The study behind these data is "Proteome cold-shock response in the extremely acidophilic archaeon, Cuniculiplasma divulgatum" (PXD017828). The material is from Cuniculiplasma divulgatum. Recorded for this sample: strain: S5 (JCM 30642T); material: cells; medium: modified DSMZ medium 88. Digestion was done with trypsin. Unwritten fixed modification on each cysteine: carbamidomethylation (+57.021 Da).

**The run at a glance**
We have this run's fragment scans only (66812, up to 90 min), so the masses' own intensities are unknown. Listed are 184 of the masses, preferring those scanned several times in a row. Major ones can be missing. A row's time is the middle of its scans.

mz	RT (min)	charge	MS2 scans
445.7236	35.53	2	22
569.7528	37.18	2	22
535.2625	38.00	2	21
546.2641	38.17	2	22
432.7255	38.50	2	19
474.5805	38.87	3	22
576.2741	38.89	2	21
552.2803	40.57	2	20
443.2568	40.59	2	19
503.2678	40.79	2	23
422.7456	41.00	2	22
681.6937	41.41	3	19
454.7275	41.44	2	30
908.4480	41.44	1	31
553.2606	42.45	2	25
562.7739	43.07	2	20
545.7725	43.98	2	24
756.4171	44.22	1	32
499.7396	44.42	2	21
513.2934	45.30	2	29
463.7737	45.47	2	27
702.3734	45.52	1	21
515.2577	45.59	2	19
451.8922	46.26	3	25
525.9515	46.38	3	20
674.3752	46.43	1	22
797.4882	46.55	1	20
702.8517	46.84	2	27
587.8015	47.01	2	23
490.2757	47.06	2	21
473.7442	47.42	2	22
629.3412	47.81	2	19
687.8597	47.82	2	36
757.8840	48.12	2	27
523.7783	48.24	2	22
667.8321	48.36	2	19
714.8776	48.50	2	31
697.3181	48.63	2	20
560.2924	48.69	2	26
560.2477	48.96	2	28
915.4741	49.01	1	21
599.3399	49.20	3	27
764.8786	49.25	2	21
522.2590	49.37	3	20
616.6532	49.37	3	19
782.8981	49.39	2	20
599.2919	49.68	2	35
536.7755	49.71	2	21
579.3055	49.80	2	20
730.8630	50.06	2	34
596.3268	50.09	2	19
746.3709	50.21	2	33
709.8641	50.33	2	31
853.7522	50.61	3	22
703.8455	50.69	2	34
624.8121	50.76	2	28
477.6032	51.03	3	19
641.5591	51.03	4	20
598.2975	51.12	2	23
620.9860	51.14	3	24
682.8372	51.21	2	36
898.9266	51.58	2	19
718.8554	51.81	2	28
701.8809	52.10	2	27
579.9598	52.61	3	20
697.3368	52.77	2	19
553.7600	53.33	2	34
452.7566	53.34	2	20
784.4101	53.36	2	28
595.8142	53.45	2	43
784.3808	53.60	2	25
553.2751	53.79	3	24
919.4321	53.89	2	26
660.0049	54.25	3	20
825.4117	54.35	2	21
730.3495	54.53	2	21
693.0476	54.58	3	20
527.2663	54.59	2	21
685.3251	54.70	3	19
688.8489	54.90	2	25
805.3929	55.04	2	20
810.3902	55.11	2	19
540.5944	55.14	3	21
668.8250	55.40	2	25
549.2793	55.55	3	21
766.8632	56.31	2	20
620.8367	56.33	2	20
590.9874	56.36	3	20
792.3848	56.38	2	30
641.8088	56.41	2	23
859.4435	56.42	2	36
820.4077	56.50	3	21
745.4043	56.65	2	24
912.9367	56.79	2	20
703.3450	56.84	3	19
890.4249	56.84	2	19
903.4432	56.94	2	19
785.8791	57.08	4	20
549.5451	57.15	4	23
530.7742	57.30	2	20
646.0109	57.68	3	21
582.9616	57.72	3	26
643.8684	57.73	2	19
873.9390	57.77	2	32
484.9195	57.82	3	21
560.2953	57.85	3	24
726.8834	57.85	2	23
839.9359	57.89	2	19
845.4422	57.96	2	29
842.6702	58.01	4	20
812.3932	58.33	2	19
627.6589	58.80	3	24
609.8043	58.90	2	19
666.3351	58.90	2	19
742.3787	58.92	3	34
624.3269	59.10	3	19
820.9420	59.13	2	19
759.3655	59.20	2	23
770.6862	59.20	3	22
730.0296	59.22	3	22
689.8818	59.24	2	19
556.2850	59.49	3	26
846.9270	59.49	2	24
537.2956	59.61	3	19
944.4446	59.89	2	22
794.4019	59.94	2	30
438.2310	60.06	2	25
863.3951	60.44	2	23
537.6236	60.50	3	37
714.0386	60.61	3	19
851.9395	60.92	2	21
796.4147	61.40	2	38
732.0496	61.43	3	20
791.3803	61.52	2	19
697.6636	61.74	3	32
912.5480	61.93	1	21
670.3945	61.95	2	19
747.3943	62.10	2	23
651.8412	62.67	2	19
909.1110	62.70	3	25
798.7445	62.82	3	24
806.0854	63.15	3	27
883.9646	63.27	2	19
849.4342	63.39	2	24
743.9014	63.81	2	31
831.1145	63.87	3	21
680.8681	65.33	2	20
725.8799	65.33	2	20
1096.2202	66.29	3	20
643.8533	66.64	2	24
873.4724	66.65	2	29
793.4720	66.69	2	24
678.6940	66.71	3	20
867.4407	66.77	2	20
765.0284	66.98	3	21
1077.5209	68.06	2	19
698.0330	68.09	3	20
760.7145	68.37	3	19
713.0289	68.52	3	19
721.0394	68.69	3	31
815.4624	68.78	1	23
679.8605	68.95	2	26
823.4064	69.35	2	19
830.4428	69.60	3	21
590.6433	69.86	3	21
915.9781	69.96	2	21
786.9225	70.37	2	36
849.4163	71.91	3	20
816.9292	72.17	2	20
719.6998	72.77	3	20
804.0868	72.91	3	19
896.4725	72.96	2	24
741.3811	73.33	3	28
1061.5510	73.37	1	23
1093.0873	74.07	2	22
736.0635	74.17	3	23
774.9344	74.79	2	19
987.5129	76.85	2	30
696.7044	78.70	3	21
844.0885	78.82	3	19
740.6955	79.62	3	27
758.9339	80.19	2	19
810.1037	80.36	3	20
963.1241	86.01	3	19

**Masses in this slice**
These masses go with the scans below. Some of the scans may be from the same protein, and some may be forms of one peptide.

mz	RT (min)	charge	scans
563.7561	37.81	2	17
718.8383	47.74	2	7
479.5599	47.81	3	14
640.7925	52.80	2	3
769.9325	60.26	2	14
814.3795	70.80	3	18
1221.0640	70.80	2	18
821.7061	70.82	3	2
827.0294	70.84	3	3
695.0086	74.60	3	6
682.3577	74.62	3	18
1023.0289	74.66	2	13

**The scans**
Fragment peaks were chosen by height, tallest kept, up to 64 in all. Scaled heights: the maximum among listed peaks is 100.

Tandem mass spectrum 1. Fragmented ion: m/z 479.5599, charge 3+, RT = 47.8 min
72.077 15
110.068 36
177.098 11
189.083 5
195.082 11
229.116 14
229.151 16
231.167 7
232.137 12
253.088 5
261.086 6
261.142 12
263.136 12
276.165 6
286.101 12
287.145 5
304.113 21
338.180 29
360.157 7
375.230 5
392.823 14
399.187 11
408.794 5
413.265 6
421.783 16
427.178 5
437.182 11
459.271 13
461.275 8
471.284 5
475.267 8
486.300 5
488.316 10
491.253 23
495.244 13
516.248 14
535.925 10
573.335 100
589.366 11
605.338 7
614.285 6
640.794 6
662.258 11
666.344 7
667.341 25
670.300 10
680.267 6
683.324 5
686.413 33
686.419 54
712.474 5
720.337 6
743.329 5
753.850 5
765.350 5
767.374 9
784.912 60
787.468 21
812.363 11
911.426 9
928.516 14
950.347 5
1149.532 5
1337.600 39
Interpreted peaks: {"338.180": "y(2)", "683.324": "y(5)", "812.363": "y(6)", "911.426": "y(7)", "1149.532": "y(9)", "640.794": "y(10)++", "1337.600": "y(11)"}
Proposed sequence: VGMTHVEMVDYR
Certainty: 0.90
Lower-ranked matches: none

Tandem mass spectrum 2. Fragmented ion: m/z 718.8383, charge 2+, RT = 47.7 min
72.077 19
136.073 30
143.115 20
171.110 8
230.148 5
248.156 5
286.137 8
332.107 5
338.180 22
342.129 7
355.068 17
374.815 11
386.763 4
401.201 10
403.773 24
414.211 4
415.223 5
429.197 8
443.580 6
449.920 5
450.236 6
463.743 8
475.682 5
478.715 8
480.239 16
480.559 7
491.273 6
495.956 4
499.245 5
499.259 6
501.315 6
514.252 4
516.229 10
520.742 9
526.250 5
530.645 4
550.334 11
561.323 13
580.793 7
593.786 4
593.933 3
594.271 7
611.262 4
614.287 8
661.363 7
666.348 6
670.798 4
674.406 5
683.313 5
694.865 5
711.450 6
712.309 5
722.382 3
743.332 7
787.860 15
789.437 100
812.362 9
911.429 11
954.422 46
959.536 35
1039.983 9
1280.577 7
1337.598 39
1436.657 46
The same neutral mass as scan 1, in a different charge state and at about the same time. Shared peaks include that scan's y(2), y(5), y(6), y(7) and y(11).
Interpreted peaks: {"338.180": "y(2)", "683.313": "y(5)", "812.362": "y(6)", "911.429": "y(7)", "1280.577": "y(10)", "1337.598": "y(11)", "526.250": "b(5)", "516.229": "y(8)-NH3++", "1436.657": "prec", "136.073": "immonium Y"}
Proposed sequence: VGMTHVEMVDYR
Certainty: 0.99
Lower-ranked matches: none

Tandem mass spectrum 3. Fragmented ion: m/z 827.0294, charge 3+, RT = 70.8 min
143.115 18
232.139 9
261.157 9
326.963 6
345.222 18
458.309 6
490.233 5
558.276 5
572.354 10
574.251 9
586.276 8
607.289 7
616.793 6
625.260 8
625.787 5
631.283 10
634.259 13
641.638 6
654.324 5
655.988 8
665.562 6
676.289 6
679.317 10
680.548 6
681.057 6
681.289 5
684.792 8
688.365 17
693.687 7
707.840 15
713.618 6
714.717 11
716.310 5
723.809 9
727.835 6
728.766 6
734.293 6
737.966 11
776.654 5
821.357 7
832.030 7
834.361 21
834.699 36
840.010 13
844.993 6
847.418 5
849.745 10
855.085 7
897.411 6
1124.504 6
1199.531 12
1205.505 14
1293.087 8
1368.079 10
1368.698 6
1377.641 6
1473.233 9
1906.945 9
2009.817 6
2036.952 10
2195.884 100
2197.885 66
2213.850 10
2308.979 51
Interpreted peaks: {"232.139": "y(2)", "345.222": "y(3)", "458.309": "y(4)", "572.354": "y(5)", "2009.817": "y(17)", "2195.884": "y(19)", "2308.979": "y(20)", "821.357": "prec-NH3+++"}
Proposed sequence: GLIGEGYSIFDCPNCGENIIGR plus a potassium ion in place of a proton (+37.956 Da), site not determined
Certainty: 0.40
Lower-ranked matches: none

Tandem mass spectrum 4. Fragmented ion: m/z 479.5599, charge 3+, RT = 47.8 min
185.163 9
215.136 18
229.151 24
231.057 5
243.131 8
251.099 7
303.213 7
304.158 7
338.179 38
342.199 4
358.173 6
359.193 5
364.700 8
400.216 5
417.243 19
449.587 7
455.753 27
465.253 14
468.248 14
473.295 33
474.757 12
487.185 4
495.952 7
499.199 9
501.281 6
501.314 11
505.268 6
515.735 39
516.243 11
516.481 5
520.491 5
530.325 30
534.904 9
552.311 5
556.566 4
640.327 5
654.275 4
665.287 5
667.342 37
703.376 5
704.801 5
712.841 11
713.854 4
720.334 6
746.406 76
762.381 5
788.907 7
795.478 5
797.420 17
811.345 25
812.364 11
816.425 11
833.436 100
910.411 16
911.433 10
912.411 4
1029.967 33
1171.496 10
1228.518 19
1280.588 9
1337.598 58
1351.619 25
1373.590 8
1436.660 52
The same precursor as scan 1 and at about the same time. Recurring here: scan 1's y(2), y(6), y(7) and y(11).
Interpreted peaks: {"338.179": "y(2)", "812.364": "y(6)", "911.433": "y(7)", "1280.588": "y(10)", "1337.598": "y(11)", "515.735": "y(8)-H2O++", "516.243": "y(8)-NH3++", "304.158": "b(6)-H2O++"}
Proposed sequence: VGMTHVEMVDYR
Certainty: 0.90
Lower-ranked matches: none

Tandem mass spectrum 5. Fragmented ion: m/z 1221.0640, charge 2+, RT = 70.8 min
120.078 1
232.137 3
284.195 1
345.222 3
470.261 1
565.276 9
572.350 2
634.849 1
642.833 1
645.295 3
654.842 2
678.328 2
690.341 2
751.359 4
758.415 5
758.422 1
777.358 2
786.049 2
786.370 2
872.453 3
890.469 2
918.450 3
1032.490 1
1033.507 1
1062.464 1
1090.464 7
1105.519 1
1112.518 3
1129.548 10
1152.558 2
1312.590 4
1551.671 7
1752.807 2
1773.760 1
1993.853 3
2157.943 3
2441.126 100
Interpreted peaks: {"232.137": "y(2)", "345.222": "y(3)", "572.350": "y(5)", "758.415": "y(7)", "918.450": "y(8)", "1032.490": "y(9)", "1129.548": "y(10)", "645.295": "y(11)++", "1551.671": "y(13)", "2157.943": "y(19)", "284.195": "b(3)", "470.261": "b(5)", "690.341": "b(7)", "890.469": "b(9)", "1152.558": "b(11)", "1312.590": "b(12)", "1112.518": "y(10)-NH3", "872.453": "b(9)-H2O", "2441.126": "prec", "120.078": "immonium F"}
Proposed sequence: GLIGEGYSIFDCPNCGENIIGR
Certainty: 0.99
Lower-ranked matches: none

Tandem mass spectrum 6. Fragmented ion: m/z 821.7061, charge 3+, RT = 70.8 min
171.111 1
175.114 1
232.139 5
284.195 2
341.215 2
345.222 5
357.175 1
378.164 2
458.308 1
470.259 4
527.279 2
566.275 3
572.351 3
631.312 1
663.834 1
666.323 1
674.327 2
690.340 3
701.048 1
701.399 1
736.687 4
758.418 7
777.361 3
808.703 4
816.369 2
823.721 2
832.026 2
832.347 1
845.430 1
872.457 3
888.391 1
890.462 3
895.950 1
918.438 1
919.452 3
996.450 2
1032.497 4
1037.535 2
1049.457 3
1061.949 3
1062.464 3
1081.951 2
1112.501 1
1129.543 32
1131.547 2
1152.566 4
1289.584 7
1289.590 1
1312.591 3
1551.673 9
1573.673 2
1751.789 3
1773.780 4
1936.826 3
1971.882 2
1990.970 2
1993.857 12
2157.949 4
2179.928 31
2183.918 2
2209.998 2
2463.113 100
Relative to scan 5, the neutral mass is about 21.98 Da heavier. Shared peaks include scan 5's b(9), y(2), y(3), y(5), y(7), y(8), y(9) and y(10). Shifted by that mass: scan 5's y(13) to 1573.673, y(19) to 2179.928.
Interpreted peaks: {"232.139": "y(2)", "345.222": "y(3)", "458.308": "y(4)", "572.351": "y(5)", "701.399": "y(6)", "758.418": "y(7)", "918.438": "y(8)", "1032.497": "y(9)", "1129.543": "y(10)", "1289.584": "y(11)", "1573.673": "y(13)", "1773.780": "y(15)", "1936.826": "y(16)", "1993.857": "y(17)", "1061.949": "y(18)++", "2179.928": "y(19)", "171.111": "b(2)", "284.195": "b(3)", "341.215": "b(4)", "470.259": "b(5)", "527.279": "b(6)", "690.340": "b(7)", "890.462": "b(9)", "1037.535": "b(10)", "1112.501": "y(10)-NH3", "1081.951": "y(19)-NH3++", "872.457": "b(9)-H2O", "2463.113": "prec", "357.175": "internal-ENI"}
Proposed sequence: GLIGEGYSIFDCPNCGENIIGR + a sodium ion in place of a proton (+21.982 Da) (site open)
Certainty: 0.90
Lower-ranked matches: none

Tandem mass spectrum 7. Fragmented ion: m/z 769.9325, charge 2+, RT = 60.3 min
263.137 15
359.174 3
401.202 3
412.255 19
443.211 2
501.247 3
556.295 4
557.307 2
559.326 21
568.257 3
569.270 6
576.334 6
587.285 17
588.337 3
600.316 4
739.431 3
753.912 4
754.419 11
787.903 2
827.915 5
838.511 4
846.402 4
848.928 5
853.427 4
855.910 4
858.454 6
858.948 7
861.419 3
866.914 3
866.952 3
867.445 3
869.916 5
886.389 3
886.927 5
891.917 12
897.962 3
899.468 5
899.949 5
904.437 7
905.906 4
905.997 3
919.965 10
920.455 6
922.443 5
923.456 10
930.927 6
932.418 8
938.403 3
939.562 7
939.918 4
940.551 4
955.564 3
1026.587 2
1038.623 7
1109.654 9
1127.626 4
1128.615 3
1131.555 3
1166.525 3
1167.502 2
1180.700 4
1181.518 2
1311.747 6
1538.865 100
Interpreted peaks: {"412.255": "y(4)", "739.431": "y(7)", "838.511": "y(8)", "939.562": "y(9)", "1038.623": "y(10)", "1109.654": "y(11)", "1180.700": "y(12)", "1311.747": "y(13)", "359.174": "b(3)", "501.247": "b(5)", "600.316": "b(6)", "1127.626": "b(11)", "1538.865": "prec"}
Proposed sequence: NIMAAVTVVEVPPAK
Certainty: 0.99
Lower-ranked matches: none

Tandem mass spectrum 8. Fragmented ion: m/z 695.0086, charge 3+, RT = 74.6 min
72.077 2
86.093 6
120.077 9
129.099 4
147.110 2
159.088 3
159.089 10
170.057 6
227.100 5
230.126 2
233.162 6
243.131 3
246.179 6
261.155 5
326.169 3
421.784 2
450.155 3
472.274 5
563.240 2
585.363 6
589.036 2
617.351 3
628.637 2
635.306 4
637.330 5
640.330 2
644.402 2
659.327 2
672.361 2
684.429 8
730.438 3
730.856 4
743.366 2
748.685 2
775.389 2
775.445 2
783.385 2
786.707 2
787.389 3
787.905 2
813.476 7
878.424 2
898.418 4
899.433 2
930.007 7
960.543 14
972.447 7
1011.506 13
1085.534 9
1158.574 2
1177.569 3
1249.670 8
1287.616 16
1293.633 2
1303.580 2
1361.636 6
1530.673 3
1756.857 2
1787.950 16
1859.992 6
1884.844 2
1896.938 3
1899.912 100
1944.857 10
Interpreted peaks: {"147.110": "y(1)", "246.179": "y(2)", "472.274": "y(4)", "585.363": "y(5)", "684.429": "y(6)", "1896.938": "y(16)", "972.447": "b(8)", "1085.534": "b(9)", "230.126": "a(2)", "159.089": "immonium W"}
Proposed sequence: WADNLDKEIFEVIPEVK with a potassium ion in place of a proton (+37.956 Da); the site is not settled
Certainty: 0.40
Lower-ranked matches: none

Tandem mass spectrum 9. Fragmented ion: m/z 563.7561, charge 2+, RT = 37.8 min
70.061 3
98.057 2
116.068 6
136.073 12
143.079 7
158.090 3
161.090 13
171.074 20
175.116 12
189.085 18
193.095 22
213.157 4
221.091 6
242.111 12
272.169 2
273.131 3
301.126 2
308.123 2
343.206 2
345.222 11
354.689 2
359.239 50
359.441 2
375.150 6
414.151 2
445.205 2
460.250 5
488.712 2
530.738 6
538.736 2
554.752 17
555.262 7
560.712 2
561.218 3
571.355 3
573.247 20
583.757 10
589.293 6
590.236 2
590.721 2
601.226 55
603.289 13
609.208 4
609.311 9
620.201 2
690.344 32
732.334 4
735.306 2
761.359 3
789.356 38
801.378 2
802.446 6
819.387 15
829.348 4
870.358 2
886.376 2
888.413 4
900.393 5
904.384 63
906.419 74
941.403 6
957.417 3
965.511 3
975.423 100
Interpreted peaks: {"175.116": "y(1)", "345.222": "y(3)", "460.250": "y(4)", "589.293": "y(5)", "690.344": "y(6)", "819.387": "y(7)", "906.419": "y(8)", "221.091": "b(2)", "308.123": "b(3)", "158.090": "y(1)-NH3", "801.378": "y(7)-H2O", "888.413": "y(8)-H2O", "445.205": "y(8)-NH3++", "193.095": "a(2)", "554.752": "prec-H2O++", "136.073": "immonium Y"}
Proposed sequence: GYSETEDGLR
Certainty: 0.99
Lower-ranked matches: none

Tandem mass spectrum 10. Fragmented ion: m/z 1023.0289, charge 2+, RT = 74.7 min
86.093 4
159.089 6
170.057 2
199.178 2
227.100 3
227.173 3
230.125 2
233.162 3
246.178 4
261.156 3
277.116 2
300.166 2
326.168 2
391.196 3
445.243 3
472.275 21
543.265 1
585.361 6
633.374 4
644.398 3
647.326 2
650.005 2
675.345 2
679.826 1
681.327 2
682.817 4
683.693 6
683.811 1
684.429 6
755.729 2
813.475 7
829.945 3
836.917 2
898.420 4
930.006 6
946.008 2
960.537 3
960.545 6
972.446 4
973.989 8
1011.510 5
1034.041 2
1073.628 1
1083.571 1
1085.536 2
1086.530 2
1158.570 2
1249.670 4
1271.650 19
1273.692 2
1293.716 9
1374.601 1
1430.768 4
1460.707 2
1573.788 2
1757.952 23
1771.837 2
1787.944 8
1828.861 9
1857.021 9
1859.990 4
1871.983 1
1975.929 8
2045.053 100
Interpreted peaks: {"246.178": "y(2)", "472.275": "y(4)", "585.361": "y(5)", "684.429": "y(6)", "813.475": "y(7)", "960.537": "y(8)", "1073.628": "y(9)", "1787.944": "y(15)", "930.006": "y(16)++", "972.446": "b(8)", "1085.536": "b(9)", "543.265": "b(9)++", "681.327": "b(11)++", "1460.707": "b(12)", "1573.788": "b(13)", "230.125": "a(2)", "2045.053": "prec", "159.089": "immonium W"}
Proposed sequence: WADNLDKEIFEVIPEVK
Certainty: 0.99
Lower-ranked matches: none

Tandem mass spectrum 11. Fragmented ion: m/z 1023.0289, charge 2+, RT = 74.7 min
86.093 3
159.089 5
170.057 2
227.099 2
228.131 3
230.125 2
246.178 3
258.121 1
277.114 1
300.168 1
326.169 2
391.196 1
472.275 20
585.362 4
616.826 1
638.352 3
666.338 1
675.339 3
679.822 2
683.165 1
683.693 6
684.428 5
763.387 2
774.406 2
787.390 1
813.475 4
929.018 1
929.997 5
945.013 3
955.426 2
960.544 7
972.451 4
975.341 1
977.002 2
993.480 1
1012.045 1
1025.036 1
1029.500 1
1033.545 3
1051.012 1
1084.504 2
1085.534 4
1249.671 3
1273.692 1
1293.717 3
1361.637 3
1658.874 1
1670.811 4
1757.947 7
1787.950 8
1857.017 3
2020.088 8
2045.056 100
The same precursor as scan 10 and at about the same time. Recurring here: that scan's y(2), y(4), y(5), y(6), y(7), y(8), y(15) and y(16)++.
Interpreted peaks: {"246.178": "y(2)", "472.275": "y(4)", "585.362": "y(5)", "684.428": "y(6)", "813.475": "y(7)", "960.544": "y(8)", "1787.950": "y(15)", "929.997": "y(16)++", "258.121": "b(2)", "972.451": "b(8)", "1085.534": "b(9)", "1361.637": "b(11)", "787.390": "b(13)++", "1670.811": "b(14)", "955.426": "b(8)-NH3", "230.125": "a(2)", "2045.056": "prec", "326.169": "internal-PEV", "159.089": "immonium W"}
Proposed sequence: WADNLDKEIFEVIPEVK
Certainty: 0.99
Lower-ranked matches: none

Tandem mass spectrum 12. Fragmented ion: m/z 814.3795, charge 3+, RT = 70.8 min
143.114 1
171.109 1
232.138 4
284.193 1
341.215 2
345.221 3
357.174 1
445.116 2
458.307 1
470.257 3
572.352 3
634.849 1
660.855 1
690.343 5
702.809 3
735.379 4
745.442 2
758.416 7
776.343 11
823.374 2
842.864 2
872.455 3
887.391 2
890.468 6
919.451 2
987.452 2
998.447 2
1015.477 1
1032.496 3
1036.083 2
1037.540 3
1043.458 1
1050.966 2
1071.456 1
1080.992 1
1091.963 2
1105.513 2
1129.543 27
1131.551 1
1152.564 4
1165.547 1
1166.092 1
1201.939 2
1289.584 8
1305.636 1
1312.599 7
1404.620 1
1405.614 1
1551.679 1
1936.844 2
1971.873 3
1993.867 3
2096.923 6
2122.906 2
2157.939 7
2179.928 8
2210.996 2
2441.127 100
The same neutral mass as scan 5, in a different charge state and at about the same time. Shared peaks include that scan's y(2), y(3), y(5), y(7), y(9), y(10), y(13) and y(19).
Interpreted peaks: {"232.138": "y(2)", "345.221": "y(3)", "458.307": "y(4)", "572.352": "y(5)", "758.416": "y(7)", "1032.496": "y(9)", "1129.543": "y(10)", "1289.584": "y(11)", "1404.620": "y(12)", "702.809": "y(12)++", "1551.679": "y(13)", "776.343": "y(13)++", "1971.873": "y(17)", "1050.966": "y(18)++", "2157.939": "y(19)", "284.193": "b(3)", "341.215": "b(4)", "470.257": "b(5)", "690.343": "b(7)", "890.468": "b(9)", "1037.540": "b(10)", "1152.564": "b(11)", "1312.599": "b(12)", "2096.923": "b(19)", "1015.477": "y(9)-NH3", "872.455": "b(9)-H2O", "2441.127": "prec", "1405.614": "y(12) iso1"}
Proposed sequence: GLIGEGYSIFDCPNCGENIIGR
Certainty: 0.99
Lower-ranked matches: none

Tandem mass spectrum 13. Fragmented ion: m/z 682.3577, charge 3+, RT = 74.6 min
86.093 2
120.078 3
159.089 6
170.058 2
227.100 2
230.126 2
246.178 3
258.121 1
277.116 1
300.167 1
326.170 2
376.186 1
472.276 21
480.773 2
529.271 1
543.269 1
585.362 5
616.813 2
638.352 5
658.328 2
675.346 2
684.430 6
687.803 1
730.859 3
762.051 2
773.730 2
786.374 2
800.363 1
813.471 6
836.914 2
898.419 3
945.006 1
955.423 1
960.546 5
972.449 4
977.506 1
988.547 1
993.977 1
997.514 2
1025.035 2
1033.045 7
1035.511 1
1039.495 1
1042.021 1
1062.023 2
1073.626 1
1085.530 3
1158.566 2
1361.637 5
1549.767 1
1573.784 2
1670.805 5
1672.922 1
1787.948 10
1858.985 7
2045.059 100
Same neutral mass as scan 10, at another charge and at about the same time. Recurring here: that scan's y(2), y(4), y(5), y(6), y(7), y(8), y(9) and y(15).
Interpreted peaks: {"246.178": "y(2)", "472.276": "y(4)", "585.362": "y(5)", "684.430": "y(6)", "813.471": "y(7)", "960.546": "y(8)", "480.773": "y(8)++", "1073.626": "y(9)", "1672.922": "y(14)", "1787.948": "y(15)", "1858.985": "y(16)", "258.121": "b(2)", "972.449": "b(8)", "1085.530": "b(9)", "543.269": "b(9)++", "1361.637": "b(11)", "730.859": "b(12)++", "1573.784": "b(13)", "955.423": "b(8)-NH3", "230.126": "a(2)", "2045.059": "prec", "326.170": "internal-PEV", "376.186": "internal-FEV", "159.089": "immonium W"}
Proposed sequence: WADNLDKEIFEVIPEVK
Certainty: 0.99
Lower-ranked matches: none

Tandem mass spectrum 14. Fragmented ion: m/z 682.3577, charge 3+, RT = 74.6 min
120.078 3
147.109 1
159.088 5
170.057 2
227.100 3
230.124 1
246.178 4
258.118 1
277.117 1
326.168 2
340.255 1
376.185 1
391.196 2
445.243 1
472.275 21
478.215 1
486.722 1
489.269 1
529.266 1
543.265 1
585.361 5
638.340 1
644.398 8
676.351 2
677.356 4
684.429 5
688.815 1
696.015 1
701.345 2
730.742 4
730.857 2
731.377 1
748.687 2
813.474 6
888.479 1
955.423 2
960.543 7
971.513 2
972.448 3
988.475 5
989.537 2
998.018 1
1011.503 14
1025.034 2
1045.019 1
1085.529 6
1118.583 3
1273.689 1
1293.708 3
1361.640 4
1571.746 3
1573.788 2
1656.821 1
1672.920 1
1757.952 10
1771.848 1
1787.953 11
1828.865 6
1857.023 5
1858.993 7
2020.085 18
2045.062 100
Same precursor as scan 13 and at about the same time. The peaks in common include that scan's y(4), y(5), y(6), y(7), y(8), y(14), y(15) and y(16).
Interpreted peaks: {"246.178": "y(2)", "472.275": "y(4)", "585.361": "y(5)", "684.429": "y(6)", "813.474": "y(7)", "960.543": "y(8)", "1672.920": "y(14)", "1787.953": "y(15)", "1858.993": "y(16)", "972.448": "b(8)", "486.722": "b(8)++", "1085.529": "b(9)", "543.265": "b(9)++", "1361.640": "b(11)", "730.857": "b(12)++", "1573.788": "b(13)", "955.423": "b(8)-NH3", "478.215": "b(8)-NH3++", "676.351": "prec-H2O+++", "2045.062": "prec", "376.185": "internal-FEV", "489.269": "internal-IFEV"}
Proposed sequence: WADNLDKEIFEVIPEVK
Certainty: 0.99
Lower-ranked matches: none

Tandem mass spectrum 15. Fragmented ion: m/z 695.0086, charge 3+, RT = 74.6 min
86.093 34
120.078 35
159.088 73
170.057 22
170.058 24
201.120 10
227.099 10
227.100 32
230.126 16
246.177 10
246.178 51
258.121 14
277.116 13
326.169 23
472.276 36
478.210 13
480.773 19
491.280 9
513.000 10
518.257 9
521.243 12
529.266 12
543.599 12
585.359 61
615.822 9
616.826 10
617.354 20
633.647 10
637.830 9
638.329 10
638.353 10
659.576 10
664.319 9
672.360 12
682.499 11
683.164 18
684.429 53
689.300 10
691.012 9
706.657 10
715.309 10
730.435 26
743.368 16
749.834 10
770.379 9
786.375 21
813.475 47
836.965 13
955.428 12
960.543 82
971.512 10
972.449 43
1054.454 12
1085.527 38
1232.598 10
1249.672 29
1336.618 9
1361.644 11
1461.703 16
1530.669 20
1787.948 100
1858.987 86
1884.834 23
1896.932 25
Relative to scan 13, the neutral mass is about 37.95 Da heavier. Shared peaks include scan 13's b(2), b(8), b(9), y(2), y(4), y(5) and y(6). Moved by the same mass, divided by the ion's charge: that scan's b(12)++ to 749.834, y(16) to 1896.932.
Interpreted peaks: {"246.178": "y(2)", "472.276": "y(4)", "585.359": "y(5)", "684.429": "y(6)", "1896.932": "y(16)", "258.121": "b(2)", "715.309": "b(6)", "972.449": "b(8)", "1085.527": "b(9)", "1232.598": "b(10)", "749.834": "b(12)++", "478.210": "b(8)-NH3++", "230.126": "a(2)", "326.169": "internal-PEV"}
Proposed sequence: WADNLDKEIFEVIPEVK and a potassium ion in place of a proton (+37.956 Da), position not fixed by the fragments
Certainty: 0.90
Lower-ranked matches: none

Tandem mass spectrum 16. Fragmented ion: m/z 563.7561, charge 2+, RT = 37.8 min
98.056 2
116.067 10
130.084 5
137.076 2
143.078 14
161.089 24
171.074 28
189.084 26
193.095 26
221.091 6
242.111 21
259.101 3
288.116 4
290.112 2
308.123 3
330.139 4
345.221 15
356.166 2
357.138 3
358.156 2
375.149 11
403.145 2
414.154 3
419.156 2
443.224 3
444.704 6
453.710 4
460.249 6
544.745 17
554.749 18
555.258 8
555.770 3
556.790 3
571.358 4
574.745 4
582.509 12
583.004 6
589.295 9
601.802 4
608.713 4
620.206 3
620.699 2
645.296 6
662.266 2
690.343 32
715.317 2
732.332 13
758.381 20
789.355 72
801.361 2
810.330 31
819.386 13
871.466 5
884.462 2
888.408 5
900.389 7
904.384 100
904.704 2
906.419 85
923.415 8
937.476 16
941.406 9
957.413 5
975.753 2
The same precursor as scan 9 and at about the same time. Shared peaks include scan 9's b(2), b(3), y(3), y(4), y(5), y(6), y(7) and y(8).
Interpreted peaks: {"345.221": "y(3)", "460.249": "y(4)", "589.295": "y(5)", "690.343": "y(6)", "819.386": "y(7)", "906.419": "y(8)", "453.710": "y(8)++", "221.091": "b(2)", "308.123": "b(3)", "443.224": "y(4)-NH3", "801.361": "y(7)-H2O", "888.408": "y(8)-H2O", "444.704": "y(8)-H2O++", "290.112": "b(3)-H2O", "419.156": "b(4)-H2O", "193.095": "a(2)", "554.749": "prec-H2O++", "403.145": "internal-TEDG"}
Proposed sequence: GYSETEDGLR
Certainty: 0.99
Lower-ranked matches: none

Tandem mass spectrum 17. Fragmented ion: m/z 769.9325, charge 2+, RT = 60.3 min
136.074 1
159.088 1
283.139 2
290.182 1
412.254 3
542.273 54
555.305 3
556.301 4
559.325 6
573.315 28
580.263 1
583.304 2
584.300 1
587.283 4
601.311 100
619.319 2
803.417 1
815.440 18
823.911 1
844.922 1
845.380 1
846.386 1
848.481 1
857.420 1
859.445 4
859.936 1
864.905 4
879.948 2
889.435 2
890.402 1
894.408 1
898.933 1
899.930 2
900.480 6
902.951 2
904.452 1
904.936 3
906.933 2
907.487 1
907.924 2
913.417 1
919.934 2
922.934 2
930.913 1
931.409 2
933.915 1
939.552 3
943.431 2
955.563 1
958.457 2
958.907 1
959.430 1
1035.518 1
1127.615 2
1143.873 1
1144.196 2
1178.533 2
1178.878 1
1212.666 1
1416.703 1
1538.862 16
The same precursor as scan 7 and at about the same time. Shared peaks include scan 7's b(11), y(4) and y(9).
Interpreted peaks: {"412.254": "y(4)", "939.552": "y(9)", "1127.615": "b(11)", "1538.862": "prec"}
Proposed sequence: NIMAAVTVVEVPPAK
Certainty: 0.60
Lower-ranked matches: none

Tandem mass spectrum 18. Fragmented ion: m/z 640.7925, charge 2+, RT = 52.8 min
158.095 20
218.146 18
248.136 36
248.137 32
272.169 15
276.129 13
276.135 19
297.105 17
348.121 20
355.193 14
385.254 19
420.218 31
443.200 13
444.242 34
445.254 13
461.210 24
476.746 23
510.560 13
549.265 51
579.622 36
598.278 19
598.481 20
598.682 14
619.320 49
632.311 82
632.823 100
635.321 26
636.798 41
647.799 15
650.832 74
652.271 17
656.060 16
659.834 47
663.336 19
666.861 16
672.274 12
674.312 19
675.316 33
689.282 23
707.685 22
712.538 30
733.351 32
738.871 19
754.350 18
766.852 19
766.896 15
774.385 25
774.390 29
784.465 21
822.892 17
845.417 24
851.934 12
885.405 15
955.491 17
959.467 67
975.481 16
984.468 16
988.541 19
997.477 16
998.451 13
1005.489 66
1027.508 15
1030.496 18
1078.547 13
Interpreted peaks: no assignments
Proposed sequence: no confident match

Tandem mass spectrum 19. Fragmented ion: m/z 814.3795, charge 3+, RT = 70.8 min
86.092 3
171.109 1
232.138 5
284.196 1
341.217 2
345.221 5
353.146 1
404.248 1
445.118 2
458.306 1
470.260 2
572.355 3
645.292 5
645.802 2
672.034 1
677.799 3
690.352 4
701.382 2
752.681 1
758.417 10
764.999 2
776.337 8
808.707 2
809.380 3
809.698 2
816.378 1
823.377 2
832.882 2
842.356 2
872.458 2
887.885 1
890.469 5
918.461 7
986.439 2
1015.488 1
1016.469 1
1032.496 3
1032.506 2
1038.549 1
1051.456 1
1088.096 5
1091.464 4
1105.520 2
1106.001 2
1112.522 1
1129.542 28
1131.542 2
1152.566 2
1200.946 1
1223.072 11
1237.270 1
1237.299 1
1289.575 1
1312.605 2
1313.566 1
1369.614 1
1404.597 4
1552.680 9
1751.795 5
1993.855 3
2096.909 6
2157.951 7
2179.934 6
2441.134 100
Same precursor as scan 12 and at about the same time. The peaks in common include scan 12's y(5), y(7), y(9), y(10), y(11), y(12), y(13)++ and y(19).
Interpreted peaks: {"232.138": "y(2)", "345.221": "y(3)", "458.306": "y(4)", "572.355": "y(5)", "701.382": "y(6)", "758.417": "y(7)", "918.461": "y(8)", "1032.496": "y(9)", "1129.542": "y(10)", "1289.575": "y(11)", "645.292": "y(11)++", "1404.597": "y(12)", "776.337": "y(13)++", "832.882": "y(14)++", "1751.795": "y(15)", "986.439": "y(17)++", "2157.951": "y(19)", "284.196": "b(3)", "341.217": "b(4)", "470.260": "b(5)", "690.352": "b(7)", "890.469": "b(9)", "1152.566": "b(11)", "1312.605": "b(12)", "2096.909": "b(19)", "1112.522": "y(10)-NH3", "872.458": "b(9)-H2O", "808.707": "prec-NH3+++", "2441.134": "prec"}
Proposed sequence: GLIGEGYSIFDCPNCGENIIGR
Certainty: 0.99
Lower-ranked matches: none

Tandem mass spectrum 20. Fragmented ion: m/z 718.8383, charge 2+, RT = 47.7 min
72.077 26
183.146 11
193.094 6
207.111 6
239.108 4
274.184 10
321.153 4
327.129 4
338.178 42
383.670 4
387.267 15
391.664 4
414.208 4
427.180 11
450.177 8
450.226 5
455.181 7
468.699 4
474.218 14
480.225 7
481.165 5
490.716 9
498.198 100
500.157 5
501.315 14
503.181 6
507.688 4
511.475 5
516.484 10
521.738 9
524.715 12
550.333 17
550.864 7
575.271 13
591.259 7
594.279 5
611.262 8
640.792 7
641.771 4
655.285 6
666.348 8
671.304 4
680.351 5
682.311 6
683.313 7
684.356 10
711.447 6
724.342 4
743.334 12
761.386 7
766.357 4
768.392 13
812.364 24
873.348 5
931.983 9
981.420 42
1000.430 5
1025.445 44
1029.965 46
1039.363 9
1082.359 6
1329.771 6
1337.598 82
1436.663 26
The same precursor as scan 2 and at about the same time. Shared peaks include scan 2's y(2), y(5), y(6) and y(11).
Interpreted peaks: {"338.178": "y(2)", "683.313": "y(5)", "812.364": "y(6)", "575.271": "y(9)++", "640.792": "y(10)++", "1337.598": "y(11)", "321.153": "y(2)-NH3", "1436.663": "prec"}
Proposed sequence: VGMTHVEMVDYR
Certainty: 0.99
Lower-ranked matches: none

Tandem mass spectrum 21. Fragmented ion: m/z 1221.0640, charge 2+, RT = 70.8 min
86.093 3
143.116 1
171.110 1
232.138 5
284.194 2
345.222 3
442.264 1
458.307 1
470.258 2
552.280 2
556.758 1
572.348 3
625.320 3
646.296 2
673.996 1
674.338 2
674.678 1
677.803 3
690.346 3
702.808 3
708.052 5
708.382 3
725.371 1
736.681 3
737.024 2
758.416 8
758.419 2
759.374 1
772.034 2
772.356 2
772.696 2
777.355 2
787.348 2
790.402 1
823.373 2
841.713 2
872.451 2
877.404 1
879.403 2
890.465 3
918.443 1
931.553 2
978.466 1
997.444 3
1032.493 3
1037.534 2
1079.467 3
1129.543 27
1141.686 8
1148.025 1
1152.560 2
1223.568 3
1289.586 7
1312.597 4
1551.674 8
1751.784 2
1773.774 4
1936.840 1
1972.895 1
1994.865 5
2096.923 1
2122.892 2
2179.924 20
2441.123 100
Same precursor as scan 5 and at about the same time. Shared peaks include that scan's y(2), y(3), y(5), y(7), y(8), y(9), y(10) and y(13).
Interpreted peaks: {"232.138": "y(2)", "345.222": "y(3)", "458.307": "y(4)", "572.348": "y(5)", "758.416": "y(7)", "918.443": "y(8)", "1032.493": "y(9)", "1129.543": "y(10)", "1289.586": "y(11)", "702.808": "y(12)++", "1551.674": "y(13)", "1751.784": "y(15)", "1079.467": "y(19)++", "171.110": "b(2)", "284.194": "b(3)", "470.258": "b(5)", "690.346": "b(7)", "890.465": "b(9)", "1037.534": "b(10)", "1152.560": "b(11)", "1312.597": "b(12)", "2096.923": "b(19)", "759.374": "b(8)-H2O", "872.451": "b(9)-H2O", "143.116": "a(2)", "442.264": "a(5)", "2441.123": "prec"}
Proposed sequence: GLIGEGYSIFDCPNCGENIIGR
Certainty: 0.99
Lower-ranked matches: none

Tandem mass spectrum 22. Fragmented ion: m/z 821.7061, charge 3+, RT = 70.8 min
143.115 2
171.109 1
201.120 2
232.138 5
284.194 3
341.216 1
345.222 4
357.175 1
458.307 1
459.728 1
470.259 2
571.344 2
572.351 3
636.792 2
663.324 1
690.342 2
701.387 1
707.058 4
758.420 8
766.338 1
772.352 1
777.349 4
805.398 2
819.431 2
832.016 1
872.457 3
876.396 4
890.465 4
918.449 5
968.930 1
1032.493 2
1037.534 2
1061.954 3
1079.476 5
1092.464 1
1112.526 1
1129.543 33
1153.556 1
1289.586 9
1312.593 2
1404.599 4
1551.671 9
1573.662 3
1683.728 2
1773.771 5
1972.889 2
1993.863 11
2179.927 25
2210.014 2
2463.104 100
The same precursor as scan 6 and at about the same time. Recurring here: that scan's y(9), y(10), y(11), y(13), y(15), y(17), y(18)++ and y(19).
Interpreted peaks: {"232.138": "y(2)", "345.222": "y(3)", "458.307": "y(4)", "572.351": "y(5)", "701.387": "y(6)", "758.420": "y(7)", "918.449": "y(8)", "459.728": "y(8)++", "1032.493": "y(9)", "1129.543": "y(10)", "1289.586": "y(11)", "1573.662": "y(13)", "1773.771": "y(15)", "968.930": "y(16)++", "1993.863": "y(17)", "1061.954": "y(18)++", "2179.927": "y(19)", "284.194": "b(3)", "341.216": "b(4)", "470.259": "b(5)", "690.342": "b(7)", "890.465": "b(9)", "1037.534": "b(10)", "1112.526": "y(10)-NH3", "872.457": "b(9)-H2O", "143.115": "a(2)", "2463.104": "prec", "357.175": "internal-ENI"}
Proposed sequence: GLIGEGYSIFDCPNCGENIIGR with a sodium ion in place of a proton (+21.982 Da) (unlocalised)
Certainty: 0.90
Lower-ranked matches: none

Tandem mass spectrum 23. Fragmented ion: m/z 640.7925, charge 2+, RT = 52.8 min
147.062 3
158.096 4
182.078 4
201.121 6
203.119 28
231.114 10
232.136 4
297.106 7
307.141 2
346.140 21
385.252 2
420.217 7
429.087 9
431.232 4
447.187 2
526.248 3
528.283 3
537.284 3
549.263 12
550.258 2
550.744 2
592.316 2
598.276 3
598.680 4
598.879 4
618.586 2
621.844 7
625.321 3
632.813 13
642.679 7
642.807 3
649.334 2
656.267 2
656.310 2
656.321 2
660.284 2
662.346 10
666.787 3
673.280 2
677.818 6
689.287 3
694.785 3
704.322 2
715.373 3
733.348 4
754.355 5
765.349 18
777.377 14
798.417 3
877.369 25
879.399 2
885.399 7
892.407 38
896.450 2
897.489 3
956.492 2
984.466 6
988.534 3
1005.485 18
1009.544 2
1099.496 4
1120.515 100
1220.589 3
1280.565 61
Interpreted peaks: {"182.078": "y(1)", "297.106": "y(2)", "656.267": "y(5)", "526.248": "b(5)", "625.321": "b(6)", "754.355": "b(7)", "885.399": "b(8)", "984.466": "b(9)", "1099.496": "b(10)", "550.258": "b(10)++", "1280.565": "prec"}
Proposed sequence: VGMTHVEMVDY
Certainty: 0.60
Lower-ranked matches: none

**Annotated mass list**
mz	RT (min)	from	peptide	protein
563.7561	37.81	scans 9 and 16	GYSETEDGLR	50S ribosomal protein L3 (A0A1N5W1G5)
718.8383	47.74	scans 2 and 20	VGMTHVEMVDYR	50S ribosomal protein L3 (A0A1N5W1G5)
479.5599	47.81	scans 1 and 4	VGMTHVEMVDYR	50S ribosomal protein L3 (A0A1N5W1G5)
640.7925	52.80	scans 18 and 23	VGMTHVEMVDY (uncertain)	50S ribosomal protein L3 (A0A1N5W1G5), if the peptide is right
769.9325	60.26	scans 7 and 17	NIMAAVTVVEVPPAK	50S ribosomal protein L3 (A0A1N5W1G5)
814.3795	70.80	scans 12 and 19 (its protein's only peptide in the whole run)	GLIGEGYSIFDCPNCGENIIGR	Predicted Zn-ribbon RNA-binding protein with a function in translation (A0A1N5SYQ5) (rests on one peptide)
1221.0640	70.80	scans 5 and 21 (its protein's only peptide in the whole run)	GLIGEGYSIFDCPNCGENIIGR	Predicted Zn-ribbon RNA-binding protein with a function in translation (A0A1N5SYQ5) (rests on one peptide)
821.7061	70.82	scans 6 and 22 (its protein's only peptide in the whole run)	GLIGEGYSIFDCPNCGENIIGR + a sodium ion in place of a proton (+21.982 Da) (site open)	Predicted Zn-ribbon RNA-binding protein with a function in translation (A0A1N5SYQ5) (rests on one peptide)
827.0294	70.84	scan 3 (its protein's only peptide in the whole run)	GLIGEGYSIFDCPNCGENIIGR + a potassium ion in place of a proton (+37.956 Da) (site open) (only a guess)	Predicted Zn-ribbon RNA-binding protein with a function in translation (A0A1N5SYQ5), if the peptide is right (rests on one peptide)
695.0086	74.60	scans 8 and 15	WADNLDKEIFEVIPEVK, carrying a potassium ion in place of a proton (+37.956 Da) at an undetermined site	50S ribosomal protein L3 (A0A1N5W1G5)
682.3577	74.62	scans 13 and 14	WADNLDKEIFEVIPEVK	50S ribosomal protein L3 (A0A1N5W1G5)
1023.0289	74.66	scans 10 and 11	WADNLDKEIFEVIPEVK	50S ribosomal protein L3 (A0A1N5W1G5)

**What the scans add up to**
- Scans 1, 2, 4, 7, 9, 10, 11, 13, 14, 15, 16 and 20: 4 peptides of 50S ribosomal protein L3 (CPM_1570, A0A1N5W1G5). These scans cover residues 47-58, 67-81, 87-96 and 102-118 of its 329 residues. Scans 8, 17 and 23 may belong here too.